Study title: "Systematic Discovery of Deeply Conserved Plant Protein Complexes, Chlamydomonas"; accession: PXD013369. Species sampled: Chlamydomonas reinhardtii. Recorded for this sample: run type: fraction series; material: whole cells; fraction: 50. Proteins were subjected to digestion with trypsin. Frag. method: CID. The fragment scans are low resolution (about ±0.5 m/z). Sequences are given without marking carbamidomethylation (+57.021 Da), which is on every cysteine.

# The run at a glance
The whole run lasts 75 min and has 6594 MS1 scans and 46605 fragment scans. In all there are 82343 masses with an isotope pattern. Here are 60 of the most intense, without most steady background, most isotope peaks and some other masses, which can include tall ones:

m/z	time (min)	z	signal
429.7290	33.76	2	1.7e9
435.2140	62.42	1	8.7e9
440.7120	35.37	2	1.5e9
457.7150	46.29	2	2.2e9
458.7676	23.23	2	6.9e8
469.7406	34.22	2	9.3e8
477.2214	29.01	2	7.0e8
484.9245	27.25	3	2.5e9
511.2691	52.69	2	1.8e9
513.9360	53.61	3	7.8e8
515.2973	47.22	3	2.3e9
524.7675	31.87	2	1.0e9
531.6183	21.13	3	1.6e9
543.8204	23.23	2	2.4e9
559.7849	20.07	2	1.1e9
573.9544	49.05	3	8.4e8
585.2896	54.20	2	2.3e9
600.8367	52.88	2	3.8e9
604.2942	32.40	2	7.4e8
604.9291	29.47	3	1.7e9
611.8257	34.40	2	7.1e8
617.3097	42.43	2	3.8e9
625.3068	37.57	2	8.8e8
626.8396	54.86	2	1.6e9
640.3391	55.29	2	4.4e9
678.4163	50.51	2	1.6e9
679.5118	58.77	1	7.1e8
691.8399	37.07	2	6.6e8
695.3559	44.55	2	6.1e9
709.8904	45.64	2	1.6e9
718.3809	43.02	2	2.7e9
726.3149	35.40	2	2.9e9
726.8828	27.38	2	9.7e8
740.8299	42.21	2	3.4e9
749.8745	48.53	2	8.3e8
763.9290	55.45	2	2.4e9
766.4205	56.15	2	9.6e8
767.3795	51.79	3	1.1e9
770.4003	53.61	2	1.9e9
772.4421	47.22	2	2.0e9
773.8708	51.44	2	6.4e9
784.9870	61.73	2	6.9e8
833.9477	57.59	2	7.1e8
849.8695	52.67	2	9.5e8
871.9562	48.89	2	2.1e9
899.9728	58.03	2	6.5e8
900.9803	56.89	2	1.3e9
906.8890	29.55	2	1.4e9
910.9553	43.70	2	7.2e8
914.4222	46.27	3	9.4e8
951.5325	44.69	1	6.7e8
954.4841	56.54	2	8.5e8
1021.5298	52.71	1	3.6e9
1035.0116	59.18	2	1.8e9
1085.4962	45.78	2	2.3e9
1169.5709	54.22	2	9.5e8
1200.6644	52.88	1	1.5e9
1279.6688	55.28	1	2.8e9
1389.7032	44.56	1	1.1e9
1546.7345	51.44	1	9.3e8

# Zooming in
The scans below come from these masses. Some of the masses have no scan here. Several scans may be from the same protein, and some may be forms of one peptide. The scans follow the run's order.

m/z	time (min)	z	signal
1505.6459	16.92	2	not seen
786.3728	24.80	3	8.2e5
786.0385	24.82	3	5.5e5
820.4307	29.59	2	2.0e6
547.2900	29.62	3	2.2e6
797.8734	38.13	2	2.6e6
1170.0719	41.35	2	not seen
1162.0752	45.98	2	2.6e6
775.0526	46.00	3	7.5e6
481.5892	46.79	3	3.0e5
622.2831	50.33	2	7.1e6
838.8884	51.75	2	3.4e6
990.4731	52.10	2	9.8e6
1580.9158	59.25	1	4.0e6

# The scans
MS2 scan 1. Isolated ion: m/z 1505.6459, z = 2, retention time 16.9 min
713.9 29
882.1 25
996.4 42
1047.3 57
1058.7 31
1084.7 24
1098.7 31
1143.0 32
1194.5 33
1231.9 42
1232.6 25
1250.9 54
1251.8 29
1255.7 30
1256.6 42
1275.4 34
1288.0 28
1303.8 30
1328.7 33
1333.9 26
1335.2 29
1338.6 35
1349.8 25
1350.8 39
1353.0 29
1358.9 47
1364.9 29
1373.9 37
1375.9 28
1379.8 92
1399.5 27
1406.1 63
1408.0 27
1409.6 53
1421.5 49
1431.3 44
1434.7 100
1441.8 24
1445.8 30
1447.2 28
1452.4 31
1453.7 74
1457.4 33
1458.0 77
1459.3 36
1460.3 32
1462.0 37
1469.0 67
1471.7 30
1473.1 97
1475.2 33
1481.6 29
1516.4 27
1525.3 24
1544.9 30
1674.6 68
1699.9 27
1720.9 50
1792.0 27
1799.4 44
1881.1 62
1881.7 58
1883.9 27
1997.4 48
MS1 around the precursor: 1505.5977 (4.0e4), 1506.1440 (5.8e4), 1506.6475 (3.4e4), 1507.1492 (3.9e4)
Fragment matches: no assignments
Candidate peptides: unassigned

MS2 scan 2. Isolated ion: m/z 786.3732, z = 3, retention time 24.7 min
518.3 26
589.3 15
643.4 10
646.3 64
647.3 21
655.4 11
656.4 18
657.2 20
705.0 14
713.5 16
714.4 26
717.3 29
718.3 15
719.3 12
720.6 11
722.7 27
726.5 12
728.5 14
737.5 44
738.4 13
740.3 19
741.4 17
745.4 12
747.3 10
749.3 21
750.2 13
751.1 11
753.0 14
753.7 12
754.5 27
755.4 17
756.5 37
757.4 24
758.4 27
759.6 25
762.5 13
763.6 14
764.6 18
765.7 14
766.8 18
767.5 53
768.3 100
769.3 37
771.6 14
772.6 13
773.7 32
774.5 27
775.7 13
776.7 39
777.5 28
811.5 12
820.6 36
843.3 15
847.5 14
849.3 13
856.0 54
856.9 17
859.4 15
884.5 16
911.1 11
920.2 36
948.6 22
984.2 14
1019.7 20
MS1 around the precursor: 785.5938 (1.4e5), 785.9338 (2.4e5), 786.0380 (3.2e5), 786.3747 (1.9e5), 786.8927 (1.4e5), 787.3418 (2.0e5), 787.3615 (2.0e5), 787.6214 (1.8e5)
Fragment matches:
518.3 → y6
589.3 → y7 +A
646.3 → y8 +G
717.3 → y9 +A
859.4 → y11 +AA
843.3 → b9
656.4 → b15^2+
749.3 → b17^2+ +DA
820.6 → b19^2+ +AA
856.0 → b20^2+ +A
884.5 → b21^2+ +G
920.2 → b22^2+ +A
948.6 → b23^2+ +G
1019.7 → b25^2+ +AA
647.3 → y8 M+1
718.3 → y9 M+1
Candidate peptides:
1. EAEKGDAAAPAATGADAAAAGAGAAGDK with an M+1 precursor (confidence 90%)

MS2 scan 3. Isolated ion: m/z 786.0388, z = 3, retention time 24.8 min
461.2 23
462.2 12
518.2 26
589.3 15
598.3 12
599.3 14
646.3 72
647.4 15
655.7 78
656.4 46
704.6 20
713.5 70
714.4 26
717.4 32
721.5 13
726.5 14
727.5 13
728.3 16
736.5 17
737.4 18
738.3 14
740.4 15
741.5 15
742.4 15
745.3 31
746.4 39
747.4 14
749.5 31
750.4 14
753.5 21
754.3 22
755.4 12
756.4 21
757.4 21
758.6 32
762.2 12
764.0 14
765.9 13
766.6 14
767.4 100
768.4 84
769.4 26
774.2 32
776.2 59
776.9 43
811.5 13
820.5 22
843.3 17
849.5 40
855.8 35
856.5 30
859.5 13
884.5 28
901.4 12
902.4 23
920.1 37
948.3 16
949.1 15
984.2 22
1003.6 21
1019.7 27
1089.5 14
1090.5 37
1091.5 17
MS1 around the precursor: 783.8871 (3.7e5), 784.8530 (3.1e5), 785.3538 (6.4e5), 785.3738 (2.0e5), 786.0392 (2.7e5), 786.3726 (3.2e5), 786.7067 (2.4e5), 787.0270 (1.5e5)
Fragment matches:
461.2 → y5
518.2 → y6 +G
589.3 → y7 +A
646.3 → y8 +G
717.4 → y9 +A
859.5 → y11 +AA
757.4 → y19^2+
843.3 → b9
656.4 → b15^2+
749.5 → b17^2+ +DA
820.5 → b19^2+ +AA
855.8 → b20^2+ +A
884.5 → b21^2+ +G
920.1 → b22^2+ +A
984.2 → b24^2+ +GA
1019.7 → b25^2+ +A
754.3 → b8-H2O
647.4 → y8 M+1
755.4 → b8-H2O M+1
Candidate peptides:
1. EAEKGDAAAPAATGADAAAAGAGAAGDK (confidence 90%)

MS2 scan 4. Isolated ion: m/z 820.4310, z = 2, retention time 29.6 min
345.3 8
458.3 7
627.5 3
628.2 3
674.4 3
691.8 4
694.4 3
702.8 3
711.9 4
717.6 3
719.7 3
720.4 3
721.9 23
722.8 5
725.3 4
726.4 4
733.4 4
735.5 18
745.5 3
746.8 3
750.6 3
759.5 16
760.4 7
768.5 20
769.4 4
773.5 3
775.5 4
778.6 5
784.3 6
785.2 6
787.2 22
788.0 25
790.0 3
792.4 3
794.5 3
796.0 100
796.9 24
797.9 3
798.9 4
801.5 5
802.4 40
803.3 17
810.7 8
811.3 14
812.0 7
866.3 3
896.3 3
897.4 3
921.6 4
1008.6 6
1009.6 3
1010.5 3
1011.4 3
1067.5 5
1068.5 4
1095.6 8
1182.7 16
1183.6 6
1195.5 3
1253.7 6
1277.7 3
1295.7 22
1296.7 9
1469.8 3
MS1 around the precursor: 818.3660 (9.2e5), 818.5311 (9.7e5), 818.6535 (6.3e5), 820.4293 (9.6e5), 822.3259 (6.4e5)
Fragment matches:
345.3 → y3 +PTK
733.4 → y6 +FKL
921.6 → y8 +TS
1008.6 → y9 +S
1095.6 → y10 +S
1182.7 → y11 +S
1253.7 → y12 +A
627.5 → y12^2+
691.8 → y13^2+ +E
1469.8 → y14 +S
735.5 → y14^2+
1295.7 → b13
802.4 → b9-H2O
1277.7 → b13-H2O
792.4 → a9
811.3 → precursor-H2O^2+
803.3 → b9-H2O M+1
1009.6 → y9 M+1
1183.6 → y11 M+1
1296.7 → b13 M+1
Candidate peptides:
1. AVSEASSSTSFKLPTK (confidence 99%)

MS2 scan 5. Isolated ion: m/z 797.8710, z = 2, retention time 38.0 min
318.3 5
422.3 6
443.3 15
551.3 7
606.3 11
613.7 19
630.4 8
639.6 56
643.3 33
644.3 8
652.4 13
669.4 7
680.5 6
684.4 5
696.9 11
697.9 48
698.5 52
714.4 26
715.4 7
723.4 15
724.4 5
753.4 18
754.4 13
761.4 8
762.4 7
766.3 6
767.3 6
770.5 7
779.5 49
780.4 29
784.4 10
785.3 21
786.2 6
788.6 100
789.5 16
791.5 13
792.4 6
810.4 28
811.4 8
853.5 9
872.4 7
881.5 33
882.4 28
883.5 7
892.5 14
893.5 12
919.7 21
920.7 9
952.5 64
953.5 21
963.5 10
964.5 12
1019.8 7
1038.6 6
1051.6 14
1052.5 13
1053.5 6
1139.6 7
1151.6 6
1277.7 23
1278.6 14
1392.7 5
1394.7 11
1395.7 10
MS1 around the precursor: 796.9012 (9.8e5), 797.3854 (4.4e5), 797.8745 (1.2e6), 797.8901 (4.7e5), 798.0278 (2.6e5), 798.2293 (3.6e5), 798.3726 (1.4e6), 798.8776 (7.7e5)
Fragment matches:
422.3 → y3 +FQK
551.3 → y4 +E
652.4 → y5 +T
723.4 → y6 +A
810.4 → y7 +S
881.5 → y8 +A
952.5 → y9 +A
1051.6 → y10 +V
1277.7 → y12 +PE
639.6 → y12^2+
1392.7 → y13 +D
696.9 → y13^2+
318.3 → b3 +MAD
643.3 → b6 +PEV
714.4 → b7 +A
785.3 → b8 +A
872.4 → b9 +S
630.4 → y12-H2O^2+
788.6 → precursor-H2O^2+
644.3 → b6 M+1
715.4 → b7 M+1
724.4 → y6 M+1
786.2 → b8 M+1
811.4 → y7 M+1
953.5 → y9 M+1
1278.6 → y12 M+1
Candidate peptides:
1. MADPEVAASATEFQK (confidence 99%)

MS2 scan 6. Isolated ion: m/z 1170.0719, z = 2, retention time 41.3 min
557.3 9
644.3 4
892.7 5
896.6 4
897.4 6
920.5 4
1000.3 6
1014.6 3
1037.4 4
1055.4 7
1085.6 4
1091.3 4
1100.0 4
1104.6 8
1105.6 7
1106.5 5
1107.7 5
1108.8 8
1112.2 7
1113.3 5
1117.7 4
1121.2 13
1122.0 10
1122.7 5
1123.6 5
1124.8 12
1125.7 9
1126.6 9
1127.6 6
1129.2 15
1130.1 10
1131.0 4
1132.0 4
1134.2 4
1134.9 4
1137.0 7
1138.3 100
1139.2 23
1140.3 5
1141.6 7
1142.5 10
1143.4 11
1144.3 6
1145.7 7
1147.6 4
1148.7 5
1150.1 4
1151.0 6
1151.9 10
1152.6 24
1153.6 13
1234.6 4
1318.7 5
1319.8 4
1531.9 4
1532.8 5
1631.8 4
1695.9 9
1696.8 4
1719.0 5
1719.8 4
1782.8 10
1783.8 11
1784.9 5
Fragment matches:
557.3 → y5
644.3 → y6 +S
920.5 → y8 +YL
1000.3 → b9
1147.6 → b10 +M(ox)
1234.6 → b11 +S
1695.9 → b15
1782.8 → b16 +S
1696.8 → b15 M+1
1783.8 → b16 M+1
Candidate peptides:
1. RPTEVSCAVM(ox)SGQYLSPAELK (confidence 90%)

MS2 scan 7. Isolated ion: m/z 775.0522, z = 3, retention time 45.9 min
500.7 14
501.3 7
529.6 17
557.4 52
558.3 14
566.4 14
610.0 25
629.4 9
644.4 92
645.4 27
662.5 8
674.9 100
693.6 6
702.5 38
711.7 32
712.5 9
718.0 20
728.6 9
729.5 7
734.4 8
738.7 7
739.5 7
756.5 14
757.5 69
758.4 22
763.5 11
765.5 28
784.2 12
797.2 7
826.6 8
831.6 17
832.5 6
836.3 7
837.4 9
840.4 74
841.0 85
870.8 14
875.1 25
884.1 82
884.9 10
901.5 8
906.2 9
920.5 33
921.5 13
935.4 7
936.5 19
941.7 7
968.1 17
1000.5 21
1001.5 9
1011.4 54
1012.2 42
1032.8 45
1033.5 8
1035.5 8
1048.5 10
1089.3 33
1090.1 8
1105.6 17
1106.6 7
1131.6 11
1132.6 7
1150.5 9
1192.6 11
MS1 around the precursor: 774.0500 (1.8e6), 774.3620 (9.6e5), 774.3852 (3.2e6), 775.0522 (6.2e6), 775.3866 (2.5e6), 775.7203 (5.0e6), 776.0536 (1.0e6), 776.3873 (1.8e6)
Compared with scan 6, the neutral mass is about 15.99 Da lighter. Shared peaks include that scan's b9, y5, y6 and y8. Shifted by that mass: scan 6's b10 to 1131.6.
Fragment matches:
557.4 → y5
644.4 → y6 +S
757.5 → y7 +L
920.5 → y8 +Y
1048.5 → y9 +Q
1105.6 → y10 +G
1192.6 → y11 +S
662.5 → y12^2+ +M
711.7 → y13^2+ +V
870.8 → y16^2+ +SCA
1035.5 → y19^2+ +TEV
901.5 → b8
1000.5 → b9 +V
500.7 → b9^2+
1131.6 → b10 +M
610.0 → b11^2+ +S
702.5 → b13^2+ +GQ
784.2 → b14^2+ +Y
840.4 → b15^2+ +L
884.1 → b16^2+ +S
968.1 → b18^2+ +PA
1032.8 → b19^2+ +E
1089.3 → b20^2+ +L
739.5 → y7-H2O
629.4 → b12-H2O^2+
831.6 → b15-H2O^2+
875.1 → b16-H2O^2+
566.4 → b10^2+ or b5-NH3
558.3 → y5 M+1
645.4 → y6 M+1
758.4 → y7 M+1
921.5 → y8 M+1
1001.5 → b9 M+1
1106.6 → y10 M+1
1132.6 → b10 M+1
Candidate peptides:
1. RPTEVSCAVMSGQYLSPAELK (confidence 99%)

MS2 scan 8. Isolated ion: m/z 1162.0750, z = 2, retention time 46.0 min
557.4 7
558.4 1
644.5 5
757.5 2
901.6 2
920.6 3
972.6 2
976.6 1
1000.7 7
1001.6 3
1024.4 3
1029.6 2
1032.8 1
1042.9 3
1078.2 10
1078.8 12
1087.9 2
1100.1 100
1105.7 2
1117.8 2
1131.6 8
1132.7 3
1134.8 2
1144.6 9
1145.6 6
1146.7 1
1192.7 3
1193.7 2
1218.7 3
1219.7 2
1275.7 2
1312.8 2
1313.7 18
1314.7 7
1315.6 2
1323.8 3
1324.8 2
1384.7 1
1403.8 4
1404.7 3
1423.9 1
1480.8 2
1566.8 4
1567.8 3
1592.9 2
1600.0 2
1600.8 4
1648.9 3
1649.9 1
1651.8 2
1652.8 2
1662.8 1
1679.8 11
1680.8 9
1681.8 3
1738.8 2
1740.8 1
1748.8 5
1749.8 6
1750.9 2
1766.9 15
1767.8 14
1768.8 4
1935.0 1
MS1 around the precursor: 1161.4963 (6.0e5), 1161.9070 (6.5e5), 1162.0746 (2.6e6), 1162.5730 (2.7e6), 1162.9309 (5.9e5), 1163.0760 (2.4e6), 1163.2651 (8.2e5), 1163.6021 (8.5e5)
The same neutral mass as scan 7, at another charge and at about the same time. Recurring here: scan 7's b9, b10, y5, y6, y7, y8, y10 and y11.
Fragment matches:
557.4 → y5
644.5 → y6 +S
757.5 → y7 +L
920.6 → y8 +Y
1105.7 → y10 +GQ
1192.7 → y11 +S
1323.8 → y12 +M
901.6 → b8
1000.7 → b9 +V
1131.6 → b10 +M
1218.7 → b11 +S
1275.7 → b12 +G
1403.8 → b13 +Q
1566.8 → b14 +Y
1679.8 → b15 +L
1766.9 → b16 +S
1935.0 → b18 +PA
1662.8 → b15-NH3
1748.8 → b16-H2O
1651.8 → a15
558.4 → y5 M+1
1001.6 → b9 M+1
1132.7 → b10 M+1
1193.7 → y11 M+1
1219.7 → b11 M+1
1324.8 → y12 M+1
1567.8 → b14 M+1
1680.8 → b15 M+1
1767.8 → b16 M+1
Candidate peptides:
1. RPTEVSCAVMSGQYLSPAELK (confidence 99%)

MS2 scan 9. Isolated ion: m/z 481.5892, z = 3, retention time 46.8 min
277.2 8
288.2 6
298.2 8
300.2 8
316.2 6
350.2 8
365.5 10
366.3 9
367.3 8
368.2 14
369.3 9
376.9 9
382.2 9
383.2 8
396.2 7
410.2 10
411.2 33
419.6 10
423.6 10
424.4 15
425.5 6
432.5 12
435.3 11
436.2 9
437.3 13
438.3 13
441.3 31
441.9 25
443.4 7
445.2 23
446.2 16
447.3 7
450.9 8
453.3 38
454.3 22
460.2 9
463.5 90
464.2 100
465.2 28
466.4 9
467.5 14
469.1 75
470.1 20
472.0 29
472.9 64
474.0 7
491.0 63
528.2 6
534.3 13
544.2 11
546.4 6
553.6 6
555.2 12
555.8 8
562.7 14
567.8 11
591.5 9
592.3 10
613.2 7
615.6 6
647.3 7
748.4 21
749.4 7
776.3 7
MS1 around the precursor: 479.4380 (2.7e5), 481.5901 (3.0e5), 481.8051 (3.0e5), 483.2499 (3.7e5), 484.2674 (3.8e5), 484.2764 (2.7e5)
Fragment matches:
615.6 → y5
376.9 → y6^2+ +H
441.3 → y7^2+ +E
491.0 → y8^2+ +V
555.2 → y9^2+ +E
592.3 → b10^2+
316.2 → b3-H2O
445.2 → b4-H2O
544.2 → b5-H2O
Candidate peptides:
1. EGFEVEHIELIK (confidence 98%)

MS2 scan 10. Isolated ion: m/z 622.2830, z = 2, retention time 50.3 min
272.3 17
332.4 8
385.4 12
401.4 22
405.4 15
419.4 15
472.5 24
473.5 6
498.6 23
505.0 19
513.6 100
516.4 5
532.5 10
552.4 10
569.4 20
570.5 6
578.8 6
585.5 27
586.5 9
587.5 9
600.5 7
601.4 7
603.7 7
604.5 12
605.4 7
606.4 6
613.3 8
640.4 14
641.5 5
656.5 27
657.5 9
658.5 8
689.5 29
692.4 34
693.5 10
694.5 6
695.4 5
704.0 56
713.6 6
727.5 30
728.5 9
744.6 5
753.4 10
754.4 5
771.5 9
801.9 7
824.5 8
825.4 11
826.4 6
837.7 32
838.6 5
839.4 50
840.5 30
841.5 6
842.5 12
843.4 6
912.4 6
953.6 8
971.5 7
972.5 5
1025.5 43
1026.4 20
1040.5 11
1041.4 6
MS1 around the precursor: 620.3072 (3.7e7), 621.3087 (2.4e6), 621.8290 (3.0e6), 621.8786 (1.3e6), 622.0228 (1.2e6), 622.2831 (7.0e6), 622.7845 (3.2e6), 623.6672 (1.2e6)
Fragment matches:
332.4 → y4
419.4 → y5 +S
532.5 → y6 +L
692.4 → y7 +C
839.4 → y8 +F
1025.5 → y9 +W
513.6 → y9^2+
405.4 → b3 +SMW
552.4 → b4 +F
825.4 → b6 +CL
912.4 → b7 +S
1040.5 → b9 +GA
613.3 → precursor-H2O^2+
693.5 → y7 M+1
826.4 → b6 M+1
840.5 → y8 M+1
1026.4 → y9 M+1
1041.4 → b9 M+1
Candidate peptides:
1. SMWFCLSGAGK (confidence 99%)

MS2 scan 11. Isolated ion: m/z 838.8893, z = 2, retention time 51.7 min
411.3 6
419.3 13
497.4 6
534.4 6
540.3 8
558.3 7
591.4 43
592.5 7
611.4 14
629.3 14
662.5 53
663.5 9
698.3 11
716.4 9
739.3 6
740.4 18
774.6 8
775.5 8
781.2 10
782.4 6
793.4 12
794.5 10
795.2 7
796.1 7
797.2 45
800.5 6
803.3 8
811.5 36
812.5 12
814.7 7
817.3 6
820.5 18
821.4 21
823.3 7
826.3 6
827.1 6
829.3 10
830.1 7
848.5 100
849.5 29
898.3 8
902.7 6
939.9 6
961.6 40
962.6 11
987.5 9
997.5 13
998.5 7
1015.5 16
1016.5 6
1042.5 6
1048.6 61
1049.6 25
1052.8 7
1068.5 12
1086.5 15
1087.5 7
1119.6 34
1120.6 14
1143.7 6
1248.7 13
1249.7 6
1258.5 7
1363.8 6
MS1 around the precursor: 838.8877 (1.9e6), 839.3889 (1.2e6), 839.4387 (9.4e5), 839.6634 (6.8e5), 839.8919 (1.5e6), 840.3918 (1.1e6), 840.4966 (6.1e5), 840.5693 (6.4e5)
Fragment matches:
419.3 → y3 +LMR
534.4 → y4 +D
591.4 → y5 +G
662.5 → y6 +A
848.5 → y7 +W
961.6 → y8 +I
1048.6 → y9 +S
1119.6 → y10 +A
1248.7 → y11 +E
1363.8 → y12 +D
739.3 → y14^2+ +GG
558.3 → b7
629.3 → b8 +A
716.4 → b9 +S
1015.5 → b11 +IW
1086.5 → b12 +A
1143.7 → b13 +G
1258.5 → b14 +D
411.3 → b6-H2O
540.3 → b7-H2O
611.4 → b8-H2O
698.3 → b9-H2O
811.5 → b10-H2O
997.5 → b11-H2O
1068.5 → b12-H2O
987.5 → a11
592.5 → y5 M+1
663.5 → y6 M+1
812.5 → b10-H2O M+1
849.5 → y7 M+1
962.6 → y8 M+1
998.5 → b11-H2O M+1
1016.5 → b11 M+1
1049.6 → y9 M+1
1087.5 → b12 M+1
1120.6 → y10 M+1
1249.7 → y11 M+1
Candidate peptides:
1. AGAGGDEASIWAGDLMR (confidence 99%)

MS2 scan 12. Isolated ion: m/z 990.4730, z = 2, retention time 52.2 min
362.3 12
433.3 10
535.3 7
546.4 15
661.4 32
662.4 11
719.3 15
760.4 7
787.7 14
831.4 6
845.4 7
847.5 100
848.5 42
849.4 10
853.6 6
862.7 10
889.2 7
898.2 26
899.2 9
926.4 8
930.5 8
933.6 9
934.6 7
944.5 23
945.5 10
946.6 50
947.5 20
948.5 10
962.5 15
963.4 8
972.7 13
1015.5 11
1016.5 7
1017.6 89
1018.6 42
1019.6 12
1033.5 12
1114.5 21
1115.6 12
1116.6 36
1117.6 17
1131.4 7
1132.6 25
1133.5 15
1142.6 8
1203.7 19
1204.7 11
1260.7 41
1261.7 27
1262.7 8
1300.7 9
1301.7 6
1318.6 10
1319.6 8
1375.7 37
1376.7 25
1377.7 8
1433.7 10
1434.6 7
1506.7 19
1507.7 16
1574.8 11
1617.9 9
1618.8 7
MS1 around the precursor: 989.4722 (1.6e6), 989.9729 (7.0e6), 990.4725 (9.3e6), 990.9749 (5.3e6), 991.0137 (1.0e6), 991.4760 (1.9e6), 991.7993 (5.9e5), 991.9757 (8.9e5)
Fragment matches:
362.3 → y3 +SQK
433.3 → y4 +A
546.4 → y5 +L
661.4 → y6 +D
847.5 → y7 +W
946.6 → y8 +V
1017.6 → y9 +A
1116.6 → y10 +V
1203.7 → y11 +S
1260.7 → y12 +G
1375.7 → y13 +D
1506.7 → y14 +M
862.7 → y16^2+ +GC
898.2 → y17^2+ +A
933.6 → y18^2+ +A
719.3 → b7
962.5 → b10 +GSV
1033.5 → b11 +A
1132.6 → b12 +V
1318.6 → b13 +W
1433.7 → b14 +D
1617.9 → b16 +LA
853.6 → y16-H2O^2+
889.2 → y17-H2O^2+
845.4 → b9-H2O
944.5 → b10-H2O
1015.5 → b11-H2O
1114.5 → b12-H2O
1300.7 → b13-H2O
662.4 → y6 M+1
848.5 → y7 M+1
945.5 → b10-H2O M+1
947.5 → y8 M+1
963.4 → b10 M+1
1018.6 → y9 M+1
1115.6 → b12-H2O M+1
1117.6 → y10 M+1
1133.5 → b12 M+1
1204.7 → y11 M+1
1261.7 → y12 M+1
1301.7 → b13-H2O M+1
1319.6 → b13 M+1
1376.7 → y13 M+1
1434.6 → b14 M+1
1507.7 → y14 M+1
1618.8 → b16 M+1
Candidate peptides:
1. LAAGCMDGSVAVWDLASQK with an M+1 precursor (confidence 90%)

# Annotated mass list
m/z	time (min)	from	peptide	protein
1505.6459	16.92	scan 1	unknown	-
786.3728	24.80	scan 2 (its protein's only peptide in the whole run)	EAEKGDAAAPAATGADAAAAGAGAAGDK with an M+1 precursor	DRBM domain-containing protein (A0A2K3DZG6) (rests on one peptide)
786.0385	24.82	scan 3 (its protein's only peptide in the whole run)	EAEKGDAAAPAATGADAAAAGAGAAGDK	DRBM domain-containing protein (A0A2K3DZG6) (rests on one peptide)
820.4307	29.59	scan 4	AVSEASSSTSFKLPTK	Uncharacterized protein (A8JCI0)
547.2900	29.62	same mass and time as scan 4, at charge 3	AVSEASSSTSFKLPTK	Uncharacterized protein (A8JCI0)
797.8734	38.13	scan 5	MADPEVAASATEFQK	Prokaryotic-type class I peptide chain release factors domain-containing protein (A0A2K3CVR4)
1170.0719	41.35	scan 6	RPTEVSCAVM(ox)SGQYLSPAELK	Uncharacterized protein (A8HVP7)
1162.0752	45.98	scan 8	RPTEVSCAVMSGQYLSPAELK	Uncharacterized protein (A8HVP7)
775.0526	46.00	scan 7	RPTEVSCAVMSGQYLSPAELK	Uncharacterized protein (A8HVP7)
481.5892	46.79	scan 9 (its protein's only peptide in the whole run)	EGFEVEHIELIK	Uncharacterized protein (A8HUU7) (rests on one peptide)
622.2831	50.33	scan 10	SMWFCLSGAGK	Uncharacterized protein (A8JCI0)
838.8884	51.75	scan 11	AGAGGDEASIWAGDLMR	Prokaryotic-type class I peptide chain release factors domain-containing protein (A0A2K3CVR4)
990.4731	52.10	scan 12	LAAGCMDGSVAVWDLASQK with an M+1 precursor	-
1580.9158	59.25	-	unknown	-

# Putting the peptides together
- Scans 4 and 10: 2 peptides of Uncharacterized protein (CHLRE_07g336450v5, A8JCI0). These scans cover residues 30-45 and 71-81 of its 112 residues.
- Scans 5 and 11: 2 peptides of Prokaryotic-type class I peptide chain release factors domain-containing protein (CHLRE_16g673617v5, A0A2K3CVR4). These scans cover residues 19-33 and 118-134 of its 361 residues.